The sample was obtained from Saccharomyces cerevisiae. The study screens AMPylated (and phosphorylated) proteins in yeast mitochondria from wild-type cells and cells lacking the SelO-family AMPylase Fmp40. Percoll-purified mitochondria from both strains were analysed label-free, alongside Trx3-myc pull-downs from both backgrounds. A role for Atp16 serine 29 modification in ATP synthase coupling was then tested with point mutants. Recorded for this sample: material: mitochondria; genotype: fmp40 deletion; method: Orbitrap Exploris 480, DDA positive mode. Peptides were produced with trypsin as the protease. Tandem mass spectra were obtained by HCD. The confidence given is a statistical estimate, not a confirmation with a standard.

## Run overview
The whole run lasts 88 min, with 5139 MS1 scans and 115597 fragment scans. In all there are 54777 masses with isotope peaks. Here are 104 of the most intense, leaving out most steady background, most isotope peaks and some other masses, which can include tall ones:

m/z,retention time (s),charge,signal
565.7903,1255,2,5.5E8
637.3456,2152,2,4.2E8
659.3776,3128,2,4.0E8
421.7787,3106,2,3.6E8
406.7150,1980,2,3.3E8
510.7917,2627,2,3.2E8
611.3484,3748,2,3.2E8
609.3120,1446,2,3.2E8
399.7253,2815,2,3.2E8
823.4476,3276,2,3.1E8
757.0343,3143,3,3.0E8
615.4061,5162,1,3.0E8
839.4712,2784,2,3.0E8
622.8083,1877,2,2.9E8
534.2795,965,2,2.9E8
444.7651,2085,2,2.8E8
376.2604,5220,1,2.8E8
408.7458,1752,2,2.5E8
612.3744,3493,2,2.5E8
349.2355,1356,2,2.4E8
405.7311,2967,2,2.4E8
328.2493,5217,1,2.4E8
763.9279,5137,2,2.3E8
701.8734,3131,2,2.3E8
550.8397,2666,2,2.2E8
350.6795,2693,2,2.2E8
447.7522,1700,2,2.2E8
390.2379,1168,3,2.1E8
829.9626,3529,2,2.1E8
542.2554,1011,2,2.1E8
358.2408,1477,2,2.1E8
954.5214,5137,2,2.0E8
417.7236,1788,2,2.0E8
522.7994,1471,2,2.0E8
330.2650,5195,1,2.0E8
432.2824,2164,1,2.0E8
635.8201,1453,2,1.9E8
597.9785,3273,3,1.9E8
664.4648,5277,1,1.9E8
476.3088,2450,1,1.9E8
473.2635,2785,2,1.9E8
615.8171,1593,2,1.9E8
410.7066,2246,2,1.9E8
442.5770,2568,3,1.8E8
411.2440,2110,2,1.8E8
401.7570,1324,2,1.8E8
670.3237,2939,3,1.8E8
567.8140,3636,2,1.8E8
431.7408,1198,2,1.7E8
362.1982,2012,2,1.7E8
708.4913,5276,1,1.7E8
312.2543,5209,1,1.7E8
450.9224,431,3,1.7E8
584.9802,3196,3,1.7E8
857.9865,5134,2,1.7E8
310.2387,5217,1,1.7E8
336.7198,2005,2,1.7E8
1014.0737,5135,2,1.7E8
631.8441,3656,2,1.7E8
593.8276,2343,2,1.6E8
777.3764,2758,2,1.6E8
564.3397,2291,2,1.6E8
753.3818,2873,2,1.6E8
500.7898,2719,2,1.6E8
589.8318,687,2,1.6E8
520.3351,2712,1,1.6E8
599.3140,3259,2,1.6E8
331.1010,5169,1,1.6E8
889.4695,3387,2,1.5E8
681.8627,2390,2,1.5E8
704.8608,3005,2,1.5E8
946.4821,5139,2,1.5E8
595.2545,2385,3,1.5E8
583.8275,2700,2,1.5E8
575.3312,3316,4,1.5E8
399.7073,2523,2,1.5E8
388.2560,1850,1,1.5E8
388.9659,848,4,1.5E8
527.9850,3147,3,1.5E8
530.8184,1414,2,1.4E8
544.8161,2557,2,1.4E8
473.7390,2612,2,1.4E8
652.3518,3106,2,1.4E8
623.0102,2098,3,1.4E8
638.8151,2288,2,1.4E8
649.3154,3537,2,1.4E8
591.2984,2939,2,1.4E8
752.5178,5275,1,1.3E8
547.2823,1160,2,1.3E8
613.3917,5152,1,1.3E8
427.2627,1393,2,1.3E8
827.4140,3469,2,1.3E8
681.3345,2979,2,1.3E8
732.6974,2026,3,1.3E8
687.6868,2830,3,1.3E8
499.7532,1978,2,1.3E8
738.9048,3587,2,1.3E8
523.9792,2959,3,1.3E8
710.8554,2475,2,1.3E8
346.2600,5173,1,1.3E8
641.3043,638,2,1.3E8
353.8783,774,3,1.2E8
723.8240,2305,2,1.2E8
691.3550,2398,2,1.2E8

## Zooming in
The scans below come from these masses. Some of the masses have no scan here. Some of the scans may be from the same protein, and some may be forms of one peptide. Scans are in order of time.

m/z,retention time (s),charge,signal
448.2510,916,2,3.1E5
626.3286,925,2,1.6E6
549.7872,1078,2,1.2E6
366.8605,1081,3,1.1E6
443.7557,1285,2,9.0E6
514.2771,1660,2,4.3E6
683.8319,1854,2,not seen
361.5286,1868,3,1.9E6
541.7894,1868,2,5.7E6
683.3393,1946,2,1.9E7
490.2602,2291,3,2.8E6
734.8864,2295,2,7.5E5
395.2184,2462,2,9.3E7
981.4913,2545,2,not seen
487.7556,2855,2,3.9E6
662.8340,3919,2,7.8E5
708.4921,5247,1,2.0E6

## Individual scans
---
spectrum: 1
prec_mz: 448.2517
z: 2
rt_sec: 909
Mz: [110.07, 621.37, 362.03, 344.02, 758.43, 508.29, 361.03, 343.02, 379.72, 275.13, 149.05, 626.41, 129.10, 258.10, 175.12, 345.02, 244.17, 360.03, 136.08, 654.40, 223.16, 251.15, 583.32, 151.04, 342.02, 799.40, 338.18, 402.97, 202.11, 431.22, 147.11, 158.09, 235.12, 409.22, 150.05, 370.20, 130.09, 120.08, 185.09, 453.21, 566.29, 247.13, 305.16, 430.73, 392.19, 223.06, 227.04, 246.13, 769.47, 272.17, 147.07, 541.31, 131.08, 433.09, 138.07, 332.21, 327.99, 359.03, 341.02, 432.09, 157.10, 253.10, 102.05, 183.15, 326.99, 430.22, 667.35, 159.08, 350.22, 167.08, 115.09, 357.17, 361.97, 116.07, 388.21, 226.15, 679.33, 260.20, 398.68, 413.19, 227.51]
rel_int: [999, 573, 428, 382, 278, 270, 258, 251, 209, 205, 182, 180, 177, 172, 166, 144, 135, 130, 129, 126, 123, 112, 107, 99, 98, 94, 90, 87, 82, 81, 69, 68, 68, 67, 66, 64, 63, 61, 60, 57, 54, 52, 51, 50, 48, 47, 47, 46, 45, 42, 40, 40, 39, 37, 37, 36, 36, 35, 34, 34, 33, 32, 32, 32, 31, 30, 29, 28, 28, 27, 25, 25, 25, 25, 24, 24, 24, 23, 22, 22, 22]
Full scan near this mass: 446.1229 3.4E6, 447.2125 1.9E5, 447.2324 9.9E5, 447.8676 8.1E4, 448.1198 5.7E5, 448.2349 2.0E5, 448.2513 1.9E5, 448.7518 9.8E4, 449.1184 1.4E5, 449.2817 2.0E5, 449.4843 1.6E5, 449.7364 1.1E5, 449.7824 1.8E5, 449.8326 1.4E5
Call: HHLVSFR
Estimated confidence: confident, 98%
Protein: Cytochrome B pre-mRNA-processing protein 6 (CBP6, P07253)
Identified fragments: Imm-H = 110.07 | Imm-F = 120.08 | y1-NH3 = 158.09 | y1 = 175.12 | a2 = 247.13 | b2 = 275.13 | y2-NH3 = 305.16 | int HLV = 350.22 | b3-H2O = 370.20 | y6++ = 379.72 | b3 = 388.21 | y3-NH3 = 392.19 | y3 = 409.22 | y4 = 508.29 | y5 = 621.37 | y6 = 758.43

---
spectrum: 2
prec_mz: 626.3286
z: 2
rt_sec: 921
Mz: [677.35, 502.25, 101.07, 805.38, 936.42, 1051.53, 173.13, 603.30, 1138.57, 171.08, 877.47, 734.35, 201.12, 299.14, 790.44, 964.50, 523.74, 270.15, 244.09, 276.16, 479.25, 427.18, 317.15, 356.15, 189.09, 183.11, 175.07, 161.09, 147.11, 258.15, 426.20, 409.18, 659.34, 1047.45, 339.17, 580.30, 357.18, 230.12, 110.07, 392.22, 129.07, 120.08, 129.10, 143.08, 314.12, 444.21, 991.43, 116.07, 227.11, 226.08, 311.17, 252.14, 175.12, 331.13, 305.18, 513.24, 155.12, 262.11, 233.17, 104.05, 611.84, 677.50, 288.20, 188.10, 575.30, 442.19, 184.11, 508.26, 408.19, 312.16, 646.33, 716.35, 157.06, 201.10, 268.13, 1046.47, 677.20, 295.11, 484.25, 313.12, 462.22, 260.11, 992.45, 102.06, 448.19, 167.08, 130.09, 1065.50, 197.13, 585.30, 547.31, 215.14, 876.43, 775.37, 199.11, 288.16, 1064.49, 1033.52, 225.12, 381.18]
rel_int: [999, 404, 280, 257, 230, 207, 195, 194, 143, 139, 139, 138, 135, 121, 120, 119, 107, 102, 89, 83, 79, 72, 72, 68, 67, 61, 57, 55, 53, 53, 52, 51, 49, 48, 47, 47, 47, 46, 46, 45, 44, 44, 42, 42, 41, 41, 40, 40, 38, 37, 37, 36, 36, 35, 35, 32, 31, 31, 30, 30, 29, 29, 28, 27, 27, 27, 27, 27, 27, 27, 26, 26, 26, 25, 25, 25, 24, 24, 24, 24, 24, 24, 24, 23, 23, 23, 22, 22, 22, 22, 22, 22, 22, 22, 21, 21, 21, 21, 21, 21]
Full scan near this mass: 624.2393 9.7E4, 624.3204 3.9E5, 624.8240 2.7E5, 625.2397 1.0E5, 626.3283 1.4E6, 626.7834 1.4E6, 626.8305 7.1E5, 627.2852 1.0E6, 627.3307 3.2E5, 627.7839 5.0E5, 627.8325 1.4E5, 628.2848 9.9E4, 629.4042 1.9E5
Call: LSSSSLPTSSSAK
Estimated confidence: confident, 99%
Protein: Pentamidine resistance factor, mitochondrial (PNT1, P38969)
Identified fragments: y1-H2O = 129.10 | y1-NH3 = 130.09 | y1 = 147.11 | a2 = 173.13 | b2-H2O = 183.11 | b2 = 201.12 | int SSS-H2O = 244.09 | int SSS = 262.11 | b3-H2O = 270.15 | b3 = 288.16 | y3 = 305.18 | y7++ = 339.17 | b4-H2O = 357.18 | y4 = 392.22 | b5-H2O = 444.21 | b5 = 462.22 | y5 = 479.25 | a6 = 547.31 | b6 = 575.30 | y6 = 580.30 | y7-H2O = 659.34 | y7 = 677.35 | y8 = 790.44 | y9 = 877.47 | y10 = 964.50 | y11-H2O = 1033.52 | y11 = 1051.53 | y12 = 1138.57

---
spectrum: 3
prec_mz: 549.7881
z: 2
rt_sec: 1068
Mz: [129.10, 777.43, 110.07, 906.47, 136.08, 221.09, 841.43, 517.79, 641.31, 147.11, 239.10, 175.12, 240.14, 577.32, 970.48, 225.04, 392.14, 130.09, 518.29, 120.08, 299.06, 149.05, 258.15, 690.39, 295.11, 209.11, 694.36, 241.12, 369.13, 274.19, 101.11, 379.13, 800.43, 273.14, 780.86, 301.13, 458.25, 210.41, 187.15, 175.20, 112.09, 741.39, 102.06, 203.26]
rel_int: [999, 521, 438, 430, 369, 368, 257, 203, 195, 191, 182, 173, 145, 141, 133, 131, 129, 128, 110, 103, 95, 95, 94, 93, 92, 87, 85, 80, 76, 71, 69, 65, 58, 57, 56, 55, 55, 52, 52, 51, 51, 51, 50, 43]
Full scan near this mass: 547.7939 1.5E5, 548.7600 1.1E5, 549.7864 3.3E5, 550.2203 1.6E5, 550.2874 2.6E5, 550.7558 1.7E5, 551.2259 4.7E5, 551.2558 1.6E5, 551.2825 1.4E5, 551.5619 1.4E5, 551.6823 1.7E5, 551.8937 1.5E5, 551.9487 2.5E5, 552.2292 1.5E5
Call: KESLFTAM(ox)R
Estimated confidence: confident, 98%
Protein: Cytochrome B pre-mRNA-processing protein 6 (CBP6, P07253)
Identified fragments: a1 = 101.11 | Imm-E = 102.06 | Imm-R-NH3 = 112.09 | Imm-F = 120.08 | y1 = 175.12 | b2-H2O = 240.14 | b2-NH3 = 241.12 | b2 = 258.15 | b4 = 458.25 | precursor-CH4SO++ = 517.79 | y5-CH4SO = 577.32 | y5 = 641.31 | y6-CH4SO = 690.39 | b7 = 777.43 | y7 = 841.43 | y8-CH4SO = 906.47 | y8 = 970.48

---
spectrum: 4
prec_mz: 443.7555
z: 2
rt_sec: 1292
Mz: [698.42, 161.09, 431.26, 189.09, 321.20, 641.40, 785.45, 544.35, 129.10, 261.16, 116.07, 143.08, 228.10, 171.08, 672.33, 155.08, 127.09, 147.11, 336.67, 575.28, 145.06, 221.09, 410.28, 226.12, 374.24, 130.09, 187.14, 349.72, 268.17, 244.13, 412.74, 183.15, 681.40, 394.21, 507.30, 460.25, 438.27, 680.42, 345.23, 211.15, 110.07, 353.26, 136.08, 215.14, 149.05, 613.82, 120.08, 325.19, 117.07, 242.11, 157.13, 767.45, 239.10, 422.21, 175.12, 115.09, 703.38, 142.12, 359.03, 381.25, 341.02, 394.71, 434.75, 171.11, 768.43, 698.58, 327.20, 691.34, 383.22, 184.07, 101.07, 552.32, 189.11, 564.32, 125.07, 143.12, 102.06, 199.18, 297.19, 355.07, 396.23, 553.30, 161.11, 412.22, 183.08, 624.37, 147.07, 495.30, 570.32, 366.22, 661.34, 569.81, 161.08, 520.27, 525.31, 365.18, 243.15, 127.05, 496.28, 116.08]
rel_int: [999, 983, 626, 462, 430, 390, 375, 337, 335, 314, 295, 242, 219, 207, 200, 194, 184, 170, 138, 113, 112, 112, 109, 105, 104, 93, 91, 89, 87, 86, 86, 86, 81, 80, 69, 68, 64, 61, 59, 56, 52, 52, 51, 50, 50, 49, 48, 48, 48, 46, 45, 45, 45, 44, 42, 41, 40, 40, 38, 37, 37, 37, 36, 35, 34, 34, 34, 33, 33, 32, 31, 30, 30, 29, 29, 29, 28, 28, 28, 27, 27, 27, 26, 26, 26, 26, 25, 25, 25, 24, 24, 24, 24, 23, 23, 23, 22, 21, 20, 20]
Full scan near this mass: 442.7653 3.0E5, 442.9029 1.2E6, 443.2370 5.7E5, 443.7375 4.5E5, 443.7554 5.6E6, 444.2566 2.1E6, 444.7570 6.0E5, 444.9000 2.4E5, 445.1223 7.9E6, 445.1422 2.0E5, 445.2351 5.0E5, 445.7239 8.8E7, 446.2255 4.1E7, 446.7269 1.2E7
Call: TSGPLGLNK
Estimated confidence: confident, 99%
Protein: Cytochrome B pre-mRNA-processing protein 6 (CBP6, P07253)
Identified fragments: int SG-CO = 117.07 | int SG-H2O = 127.05 | int GP-CO = 127.09 | y1-H2O = 129.10 | y1-NH3 = 130.09 | int LG-CO = 143.12 | int SG = 145.06 | y1 = 147.11 | int GP = 155.08 | a2 = 161.09 | b2-H2O = 171.08 | int LG = 171.11 | int PL-CO = 183.15 | b2 = 189.09 | int PL = 211.15 | b3-H2O = 228.10 | int SGP = 242.11 | y2-H2O = 243.15 | y2-NH3 = 244.13 | y2 = 261.16 | int GPL = 268.17 | y6++ = 321.20 | int GPLG = 325.19 | y7++ = 349.72 | y3 = 374.24 | int PLGL = 381.25 | y4 = 431.26 | precursor-H2O++ = 434.75 | int PLGLN = 495.30 | y5 = 544.35 | y6-NH3 = 624.37 | y6 = 641.40 | y7-NH3 = 681.40 | y7 = 698.42 | y8-H2O = 767.45 | y8-NH3 = 768.43 | y8 = 785.45
Probably co-isolated: LTPDDIGR, charge 2, m/z 443.74; its peaks: y1 = 175.12 | b2 = 215.14 | y3 = 345.23 | y4 = 460.25 | y5 = 575.28 | y6 = 672.33

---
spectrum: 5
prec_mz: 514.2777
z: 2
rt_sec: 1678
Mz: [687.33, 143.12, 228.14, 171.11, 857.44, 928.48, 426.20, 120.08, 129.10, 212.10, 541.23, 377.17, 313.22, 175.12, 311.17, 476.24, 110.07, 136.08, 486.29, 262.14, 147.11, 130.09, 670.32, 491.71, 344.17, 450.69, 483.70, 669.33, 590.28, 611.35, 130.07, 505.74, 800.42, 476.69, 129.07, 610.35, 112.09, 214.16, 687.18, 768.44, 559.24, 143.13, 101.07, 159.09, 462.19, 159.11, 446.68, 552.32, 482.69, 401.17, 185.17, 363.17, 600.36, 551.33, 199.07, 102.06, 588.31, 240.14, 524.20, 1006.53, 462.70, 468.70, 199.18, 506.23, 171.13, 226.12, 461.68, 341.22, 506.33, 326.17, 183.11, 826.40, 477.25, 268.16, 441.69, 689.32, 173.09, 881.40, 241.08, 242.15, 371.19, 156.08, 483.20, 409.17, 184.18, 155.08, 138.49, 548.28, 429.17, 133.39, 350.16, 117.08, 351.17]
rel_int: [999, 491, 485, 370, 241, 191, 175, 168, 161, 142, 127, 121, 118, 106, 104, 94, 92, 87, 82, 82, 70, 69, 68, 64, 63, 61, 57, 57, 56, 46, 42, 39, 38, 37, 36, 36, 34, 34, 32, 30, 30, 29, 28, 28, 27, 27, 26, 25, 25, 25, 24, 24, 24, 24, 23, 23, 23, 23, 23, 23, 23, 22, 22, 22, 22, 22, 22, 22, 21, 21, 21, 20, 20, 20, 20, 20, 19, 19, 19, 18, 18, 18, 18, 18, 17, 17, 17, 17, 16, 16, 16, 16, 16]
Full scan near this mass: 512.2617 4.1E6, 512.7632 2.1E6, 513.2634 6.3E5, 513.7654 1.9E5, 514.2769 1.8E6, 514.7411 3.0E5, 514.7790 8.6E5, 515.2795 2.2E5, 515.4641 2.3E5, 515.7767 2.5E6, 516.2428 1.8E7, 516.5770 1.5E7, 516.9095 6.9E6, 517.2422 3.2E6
Call: VAGLPNVDDK
Estimated confidence: confident, 99%
Protein: Cytochrome B pre-mRNA-processing protein 6 (CBP6, P07253)
Identified fragments: int AG-CO = 101.07 | int AG = 129.07 | y1-H2O = 129.10 | y1-NH3 = 130.09 | a2 = 143.12 | y1 = 147.11 | b2 = 171.11 | int PN = 212.10 | b3 = 228.14 | int AGL = 242.15 | y2 = 262.14 | int GLP = 268.16 | int PNV = 311.17 | a4 = 313.22 | b4 = 341.22 | y6++ = 344.17 | y3 = 377.17 | int PNVD = 426.20 | y4 = 476.24 | int PNVDD = 541.23 | b6 = 552.32 | y5 = 590.28 | y6-H2O = 669.33 | y6 = 687.33 | y7 = 800.42 | y8 = 857.44 | y9 = 928.48

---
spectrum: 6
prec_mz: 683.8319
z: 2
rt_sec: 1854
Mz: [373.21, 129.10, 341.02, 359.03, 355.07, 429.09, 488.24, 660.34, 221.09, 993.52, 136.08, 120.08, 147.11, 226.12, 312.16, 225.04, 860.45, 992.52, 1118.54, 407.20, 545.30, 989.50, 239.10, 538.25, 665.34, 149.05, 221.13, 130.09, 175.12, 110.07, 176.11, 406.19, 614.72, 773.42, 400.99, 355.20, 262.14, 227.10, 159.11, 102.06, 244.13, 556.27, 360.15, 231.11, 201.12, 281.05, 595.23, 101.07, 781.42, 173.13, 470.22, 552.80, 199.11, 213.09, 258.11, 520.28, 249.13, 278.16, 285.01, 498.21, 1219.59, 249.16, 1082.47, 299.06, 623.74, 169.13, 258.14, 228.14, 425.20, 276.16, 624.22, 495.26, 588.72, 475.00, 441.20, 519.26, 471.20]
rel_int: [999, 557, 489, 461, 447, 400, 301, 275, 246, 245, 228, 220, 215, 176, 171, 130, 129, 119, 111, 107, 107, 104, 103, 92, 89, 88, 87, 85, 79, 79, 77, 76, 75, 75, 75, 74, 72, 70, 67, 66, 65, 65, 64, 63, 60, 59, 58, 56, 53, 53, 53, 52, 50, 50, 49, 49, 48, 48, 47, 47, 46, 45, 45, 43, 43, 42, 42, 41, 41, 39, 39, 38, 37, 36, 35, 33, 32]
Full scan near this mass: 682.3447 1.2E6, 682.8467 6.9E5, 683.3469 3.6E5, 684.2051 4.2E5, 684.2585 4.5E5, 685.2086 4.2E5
Call: FTEESIN(deam)EQIR
Estimated confidence: fairly confident, 90%
Protein: Cytochrome B pre-mRNA-processing protein 6 (CBP6, P07253)
Identified fragments: Imm-Q = 101.07 | Imm-E = 102.06 | Imm-F = 120.08 | y1 = 175.12 | a2 = 221.13 | b2-H2O = 231.11 | b2 = 249.13 | y8++ = 495.26 | y4 = 545.30 | y5 = 660.34 | y6 = 773.42 | y7 = 860.45 | y8 = 989.50 | y9 = 1118.54 | y10 = 1219.59

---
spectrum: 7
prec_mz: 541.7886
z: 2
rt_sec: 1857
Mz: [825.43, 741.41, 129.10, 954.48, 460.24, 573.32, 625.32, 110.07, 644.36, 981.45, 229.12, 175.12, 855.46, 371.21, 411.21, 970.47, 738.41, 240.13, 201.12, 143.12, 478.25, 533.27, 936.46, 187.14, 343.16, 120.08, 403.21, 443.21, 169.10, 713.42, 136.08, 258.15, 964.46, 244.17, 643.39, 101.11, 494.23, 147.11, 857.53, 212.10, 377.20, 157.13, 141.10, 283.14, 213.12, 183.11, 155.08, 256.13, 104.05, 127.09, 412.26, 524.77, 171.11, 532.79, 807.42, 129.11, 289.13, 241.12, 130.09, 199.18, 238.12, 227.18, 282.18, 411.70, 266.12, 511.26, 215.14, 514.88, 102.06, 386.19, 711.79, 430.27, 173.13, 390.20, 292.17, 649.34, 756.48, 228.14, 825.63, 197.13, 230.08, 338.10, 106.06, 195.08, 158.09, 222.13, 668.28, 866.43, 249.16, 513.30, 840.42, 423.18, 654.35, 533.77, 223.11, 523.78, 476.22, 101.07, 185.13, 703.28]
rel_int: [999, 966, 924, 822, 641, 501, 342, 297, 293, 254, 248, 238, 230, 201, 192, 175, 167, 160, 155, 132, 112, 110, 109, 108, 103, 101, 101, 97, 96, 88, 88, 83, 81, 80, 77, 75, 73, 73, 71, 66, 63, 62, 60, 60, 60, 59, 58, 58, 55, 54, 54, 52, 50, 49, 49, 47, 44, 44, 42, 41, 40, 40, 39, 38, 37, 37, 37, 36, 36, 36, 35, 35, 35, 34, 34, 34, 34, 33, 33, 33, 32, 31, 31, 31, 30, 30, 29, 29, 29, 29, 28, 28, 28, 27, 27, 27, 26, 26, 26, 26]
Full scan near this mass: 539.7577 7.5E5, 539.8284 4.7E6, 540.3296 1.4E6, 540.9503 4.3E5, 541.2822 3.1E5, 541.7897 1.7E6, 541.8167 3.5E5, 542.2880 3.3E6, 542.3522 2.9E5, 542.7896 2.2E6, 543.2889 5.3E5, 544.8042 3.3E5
Relative to scan 3, the neutral mass is about 16.00 Da lighter. The peaks in common include scan 3's b2 and y1. Moved by the same mass: that scan's y5 to 625.32, y7 to 825.43, y8 to 954.48.
Call: KESLFTAMR
Estimated confidence: confident, 99%
Protein: Cytochrome B pre-mRNA-processing protein 6 (CBP6, P07253)
Identified fragments: a1 = 101.11 | Imm-E = 102.06 | Imm-M = 104.05 | Imm-F = 120.08 | Imm-R = 129.11 | y1-NH3 = 158.09 | y1 = 175.12 | b2-H2O = 240.13 | b2-NH3 = 241.12 | b2 = 258.15 | y2-NH3 = 289.13 | y3 = 377.20 | y4-H2O = 460.24 | y4 = 478.25 | precursor-H2O++ = 532.79 | precursor-NH3++ = 533.27 | y5 = 625.32 | y6 = 738.41 | y7-H2O = 807.42 | y7 = 825.43 | y8-H2O = 936.46 | y8 = 954.48
Probably co-isolated: LDNPAIGPMR, charge 2, m/z 542.29; its peaks: b2 = 229.12 | b3 = 343.16 | y3 = 403.21 | b5 = 511.26 | y5 = 573.32 | y6 = 644.36 | y7 = 741.41 | y8 = 855.46

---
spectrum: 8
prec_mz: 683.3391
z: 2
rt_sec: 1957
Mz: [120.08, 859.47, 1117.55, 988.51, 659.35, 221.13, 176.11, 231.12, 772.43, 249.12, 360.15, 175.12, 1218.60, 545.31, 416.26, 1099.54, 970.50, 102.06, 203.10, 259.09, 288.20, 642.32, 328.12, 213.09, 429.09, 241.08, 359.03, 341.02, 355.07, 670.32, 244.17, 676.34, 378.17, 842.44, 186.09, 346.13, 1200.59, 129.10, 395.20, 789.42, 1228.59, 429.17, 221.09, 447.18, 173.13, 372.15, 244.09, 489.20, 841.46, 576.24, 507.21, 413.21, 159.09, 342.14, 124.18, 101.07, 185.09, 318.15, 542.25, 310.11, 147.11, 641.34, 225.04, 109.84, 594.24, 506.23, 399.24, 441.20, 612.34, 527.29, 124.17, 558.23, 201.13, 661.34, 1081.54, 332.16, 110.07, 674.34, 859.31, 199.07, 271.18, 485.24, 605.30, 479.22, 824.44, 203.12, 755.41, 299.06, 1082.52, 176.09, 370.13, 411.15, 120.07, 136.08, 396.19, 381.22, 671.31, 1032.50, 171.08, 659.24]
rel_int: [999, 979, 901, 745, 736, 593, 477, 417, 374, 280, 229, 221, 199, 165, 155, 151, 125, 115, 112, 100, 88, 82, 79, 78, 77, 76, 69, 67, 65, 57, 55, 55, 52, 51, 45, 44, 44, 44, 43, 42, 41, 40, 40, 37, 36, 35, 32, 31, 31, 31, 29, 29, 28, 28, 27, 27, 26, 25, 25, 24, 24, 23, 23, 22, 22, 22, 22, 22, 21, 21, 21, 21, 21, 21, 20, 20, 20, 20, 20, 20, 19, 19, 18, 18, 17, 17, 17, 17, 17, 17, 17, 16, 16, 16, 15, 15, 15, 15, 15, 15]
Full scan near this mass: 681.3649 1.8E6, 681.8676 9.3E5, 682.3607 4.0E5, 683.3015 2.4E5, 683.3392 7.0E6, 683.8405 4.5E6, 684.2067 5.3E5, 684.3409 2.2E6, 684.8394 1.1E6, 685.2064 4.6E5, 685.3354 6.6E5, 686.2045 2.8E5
Relative to scan 6, this peptide measures about 0.99 Da lighter. The peaks in common include scan 6's b2, y1 and y4. Moved by the same mass: scan 6's y5 to 659.35, y6 to 772.43, y7 to 859.47, y8 to 988.51, y9 to 1117.55.
Call: FTEESINEQIR
Estimated confidence: confident, 99%
Protein: Cytochrome B pre-mRNA-processing protein 6 (CBP6, P07253)
Identified fragments: Imm-Q = 101.07 | Imm-E = 102.06 | Imm-F = 120.08 | int SI-CO = 173.13 | y1 = 175.12 | int SI = 201.13 | a2 = 221.13 | int EE-H2O = 241.08 | int NE = 244.09 | b2 = 249.12 | int EE = 259.09 | y2-NH3 = 271.18 | y2 = 288.20 | int EES-H2O = 328.12 | int EES = 346.13 | b3-H2O = 360.15 | int NEQ = 372.15 | b3 = 378.17 | y3-NH3 = 399.24 | y3 = 416.26 | a4 = 479.22 | int INEQ = 485.24 | b4-H2O = 489.20 | b4 = 507.21 | y4-H2O = 527.29 | y4 = 545.31 | b5-H2O = 576.24 | b5 = 594.24 | y5-H2O = 641.34 | y5-NH3 = 642.32 | y5 = 659.35 | precursor-H2O++ = 674.34 | y6-NH3 = 755.41 | y6 = 772.43 | y7-H2O = 841.46 | y7-NH3 = 842.44 | y7 = 859.47 | y8-H2O = 970.50 | y8 = 988.51 | y9-H2O = 1099.54 | y9 = 1117.55 | y10-H2O = 1200.59 | y10 = 1218.60

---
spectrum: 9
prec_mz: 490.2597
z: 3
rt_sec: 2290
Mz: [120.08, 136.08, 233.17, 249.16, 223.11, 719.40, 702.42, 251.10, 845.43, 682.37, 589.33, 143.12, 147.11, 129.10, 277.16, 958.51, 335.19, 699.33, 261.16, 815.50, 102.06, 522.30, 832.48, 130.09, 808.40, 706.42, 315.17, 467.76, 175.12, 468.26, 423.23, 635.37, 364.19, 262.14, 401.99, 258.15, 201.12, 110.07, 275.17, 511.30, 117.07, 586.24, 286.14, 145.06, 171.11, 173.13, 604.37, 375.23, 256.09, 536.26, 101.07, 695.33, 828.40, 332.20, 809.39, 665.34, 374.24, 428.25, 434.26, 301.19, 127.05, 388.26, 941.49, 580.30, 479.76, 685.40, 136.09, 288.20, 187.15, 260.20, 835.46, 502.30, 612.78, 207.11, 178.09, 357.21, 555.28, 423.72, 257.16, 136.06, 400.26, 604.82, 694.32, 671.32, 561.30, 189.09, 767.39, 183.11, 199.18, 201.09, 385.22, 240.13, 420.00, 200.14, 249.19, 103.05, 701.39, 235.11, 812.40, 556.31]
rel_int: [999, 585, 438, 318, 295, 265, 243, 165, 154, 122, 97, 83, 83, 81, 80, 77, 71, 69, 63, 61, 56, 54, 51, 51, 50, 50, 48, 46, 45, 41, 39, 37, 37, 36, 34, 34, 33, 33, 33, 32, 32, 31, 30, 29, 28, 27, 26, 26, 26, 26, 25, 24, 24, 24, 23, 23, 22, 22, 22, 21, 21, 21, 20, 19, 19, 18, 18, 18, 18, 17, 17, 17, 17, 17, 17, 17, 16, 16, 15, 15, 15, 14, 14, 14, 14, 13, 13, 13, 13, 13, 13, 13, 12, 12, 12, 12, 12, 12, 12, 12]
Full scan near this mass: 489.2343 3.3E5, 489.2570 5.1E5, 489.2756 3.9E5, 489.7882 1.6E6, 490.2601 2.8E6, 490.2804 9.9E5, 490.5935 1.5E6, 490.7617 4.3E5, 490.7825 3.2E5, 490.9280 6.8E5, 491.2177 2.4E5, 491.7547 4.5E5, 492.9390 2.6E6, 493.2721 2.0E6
Call: FISYLYGNHNIK
Estimated confidence: confident, 99%
Protein: Asparagine--tRNA ligase, mitochondrial (SLM5, P25345)
Identified fragments: Imm-H = 110.07 | Imm-F = 120.08 | y1-H2O = 129.10 | y1-NH3 = 130.09 | Imm-Y = 136.08 | y1 = 147.11 | int IS-CO = 173.13 | int IS-H2O = 183.11 | int IS = 201.12 | int SY-CO = 223.11 | a2 = 233.17 | int YL-CO = 249.16 | int SY = 251.10 | y2 = 260.20 | b2 = 261.16 | int YL = 277.16 | y3-NH3 = 357.21 | int ISY = 364.19 | y3 = 374.24 | y8++ = 479.76 | y4 = 511.30 | y9++ = 561.30 | y10++ = 604.82 | y6-NH3 = 665.34 | y6 = 682.37 | y7-NH3 = 828.40 | y7 = 845.43 | y8-NH3 = 941.49 | y8 = 958.51

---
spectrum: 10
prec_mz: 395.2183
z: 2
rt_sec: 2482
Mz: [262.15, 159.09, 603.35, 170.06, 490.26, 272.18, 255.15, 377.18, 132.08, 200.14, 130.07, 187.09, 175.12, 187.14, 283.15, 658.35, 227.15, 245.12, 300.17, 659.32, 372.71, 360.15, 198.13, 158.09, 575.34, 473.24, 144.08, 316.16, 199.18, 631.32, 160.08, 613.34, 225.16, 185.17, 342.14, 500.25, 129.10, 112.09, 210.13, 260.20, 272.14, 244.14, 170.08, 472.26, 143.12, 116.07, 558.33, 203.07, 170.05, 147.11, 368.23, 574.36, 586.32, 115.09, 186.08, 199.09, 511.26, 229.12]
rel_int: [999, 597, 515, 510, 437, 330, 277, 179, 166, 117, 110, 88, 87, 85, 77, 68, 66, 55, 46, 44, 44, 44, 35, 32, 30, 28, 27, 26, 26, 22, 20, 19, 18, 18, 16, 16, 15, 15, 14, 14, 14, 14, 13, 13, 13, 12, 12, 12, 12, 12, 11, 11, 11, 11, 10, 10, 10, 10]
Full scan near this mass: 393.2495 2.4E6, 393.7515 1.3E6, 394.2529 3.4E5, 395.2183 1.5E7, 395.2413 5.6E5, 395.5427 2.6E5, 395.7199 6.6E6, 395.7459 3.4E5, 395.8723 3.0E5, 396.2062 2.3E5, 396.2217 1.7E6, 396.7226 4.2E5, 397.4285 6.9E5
Call: not identified

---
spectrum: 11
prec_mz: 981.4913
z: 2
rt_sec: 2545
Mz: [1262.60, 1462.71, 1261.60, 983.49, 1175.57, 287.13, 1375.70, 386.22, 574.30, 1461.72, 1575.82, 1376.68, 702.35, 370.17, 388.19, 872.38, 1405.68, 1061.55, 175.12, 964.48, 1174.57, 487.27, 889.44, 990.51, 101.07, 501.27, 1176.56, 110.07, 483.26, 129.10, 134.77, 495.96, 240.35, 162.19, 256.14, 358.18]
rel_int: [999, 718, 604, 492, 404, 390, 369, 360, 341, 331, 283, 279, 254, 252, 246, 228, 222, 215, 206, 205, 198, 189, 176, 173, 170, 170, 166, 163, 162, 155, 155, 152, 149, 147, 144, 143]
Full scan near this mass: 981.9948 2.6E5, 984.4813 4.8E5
Call: TGQTLSISNATWQSTPNR
Estimated confidence: confident, 99%
Protein: Asparagine--tRNA ligase, mitochondrial (SLM5, P25345)
Identified fragments: Imm-Q = 101.07 | y1 = 175.12 | b3 = 287.13 | b4-H2O = 370.17 | y3 = 386.22 | b4 = 388.19 | b5-H2O = 483.26 | y4 = 487.27 | b5 = 501.27 | y5 = 574.30 | y6 = 702.35 | y10 = 1174.57 | y11 = 1261.60 | y13 = 1461.72

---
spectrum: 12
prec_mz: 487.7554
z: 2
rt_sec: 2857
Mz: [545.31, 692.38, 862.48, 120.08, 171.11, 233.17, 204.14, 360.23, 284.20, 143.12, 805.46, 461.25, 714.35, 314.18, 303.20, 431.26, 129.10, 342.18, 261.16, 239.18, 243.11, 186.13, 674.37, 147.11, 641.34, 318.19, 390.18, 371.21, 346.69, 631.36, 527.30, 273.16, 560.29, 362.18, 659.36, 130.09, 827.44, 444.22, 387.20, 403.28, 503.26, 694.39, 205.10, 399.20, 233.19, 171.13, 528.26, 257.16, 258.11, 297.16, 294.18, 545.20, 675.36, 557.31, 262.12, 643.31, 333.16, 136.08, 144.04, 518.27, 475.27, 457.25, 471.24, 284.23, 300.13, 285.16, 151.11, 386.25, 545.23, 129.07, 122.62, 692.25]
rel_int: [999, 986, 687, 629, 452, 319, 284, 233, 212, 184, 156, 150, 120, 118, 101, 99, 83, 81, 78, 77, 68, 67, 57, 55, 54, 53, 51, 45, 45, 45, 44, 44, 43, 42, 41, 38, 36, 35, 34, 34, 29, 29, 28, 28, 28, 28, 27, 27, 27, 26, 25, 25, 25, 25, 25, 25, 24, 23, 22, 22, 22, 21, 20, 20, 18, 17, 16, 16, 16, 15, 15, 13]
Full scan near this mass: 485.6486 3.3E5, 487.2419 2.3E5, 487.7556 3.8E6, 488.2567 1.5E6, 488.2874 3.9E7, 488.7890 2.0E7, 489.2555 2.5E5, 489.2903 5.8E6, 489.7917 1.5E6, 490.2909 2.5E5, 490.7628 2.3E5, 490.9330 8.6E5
Call: FLAGEYFK
Estimated confidence: confident, 99%
Protein: Asparagine--tRNA ligase, mitochondrial (SLM5, P25345)
Identified fragments: Imm-F = 120.08 | y1-H2O = 129.10 | y1-NH3 = 130.09 | Imm-Y = 136.08 | y1 = 147.11 | a2 = 233.17 | b2 = 261.16 | y2 = 294.18 | y3 = 457.25 | y5 = 643.31 | y6 = 714.35 | y7 = 827.44

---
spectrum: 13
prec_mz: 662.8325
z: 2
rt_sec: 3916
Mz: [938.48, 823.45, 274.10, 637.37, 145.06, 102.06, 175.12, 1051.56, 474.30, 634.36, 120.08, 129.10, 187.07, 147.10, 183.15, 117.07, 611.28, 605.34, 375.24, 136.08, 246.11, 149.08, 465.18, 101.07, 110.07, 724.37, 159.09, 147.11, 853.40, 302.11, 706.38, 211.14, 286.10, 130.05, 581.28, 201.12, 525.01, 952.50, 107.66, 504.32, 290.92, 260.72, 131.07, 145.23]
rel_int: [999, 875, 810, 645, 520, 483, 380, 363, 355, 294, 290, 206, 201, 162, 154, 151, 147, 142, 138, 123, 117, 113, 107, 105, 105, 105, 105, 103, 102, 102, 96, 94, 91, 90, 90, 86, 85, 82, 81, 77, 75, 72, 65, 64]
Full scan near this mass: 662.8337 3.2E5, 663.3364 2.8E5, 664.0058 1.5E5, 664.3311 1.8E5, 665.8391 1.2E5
Call: SGELDWYVSLR
Estimated confidence: confident, 99%
Protein: Asparagine--tRNA ligase, mitochondrial (SLM5, P25345)
Identified fragments: Imm-E = 102.06 | a2 = 117.07 | Imm-Y = 136.08 | b2 = 145.06 | Imm-W = 159.09 | y1 = 175.12 | int GE = 187.07 | int SL = 201.12 | a3 = 246.11 | b3 = 274.10 | int DW = 302.11 | y3 = 375.24 | int DWY = 465.18 | y4 = 474.30 | y5 = 637.37 | y6 = 823.45 | y7 = 938.48 | y8 = 1051.56

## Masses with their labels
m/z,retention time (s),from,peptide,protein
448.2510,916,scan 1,HHLVSFR,CBP6
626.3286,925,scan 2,LSSSSLPTSSSAK,PNT1
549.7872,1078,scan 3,KESLFTAM(ox)R,CBP6
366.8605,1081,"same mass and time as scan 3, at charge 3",KESLFTAM(ox)R,CBP6
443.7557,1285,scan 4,TSGPLGLNK,CBP6
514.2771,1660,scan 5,VAGLPNVDDK,CBP6
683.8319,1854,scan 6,FTEESIN(deam)EQIR,CBP6
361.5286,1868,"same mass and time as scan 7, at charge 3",KESLFTAMR,CBP6
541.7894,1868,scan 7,KESLFTAMR,CBP6
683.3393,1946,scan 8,FTEESINEQIR,CBP6
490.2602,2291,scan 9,FISYLYGNHNIK,SLM5
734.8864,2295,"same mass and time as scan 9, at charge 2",FISYLYGNHNIK,SLM5
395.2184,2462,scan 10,not assigned,-
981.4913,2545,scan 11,TGQTLSISNATWQSTPNR,SLM5
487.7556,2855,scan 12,FLAGEYFK,SLM5
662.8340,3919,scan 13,SGELDWYVSLR,SLM5
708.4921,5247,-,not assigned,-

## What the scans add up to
- Scans 1, 3, 4, 5, 6, 7 and 8: 5 peptides of Cytochrome B pre-mRNA-processing protein 6 (CBP6, P07253). These scans cover residues 27-33, 43-52, 73-81, 96-106 and 148-156 of its 162 residues.
- Scans 9, 11, 12 and 13: 4 peptides of Asparagine--tRNA ligase, mitochondrial (SLM5, P25345). These scans cover residues 83-100, 367-374, 439-449 and 466-477 of its 492 residues.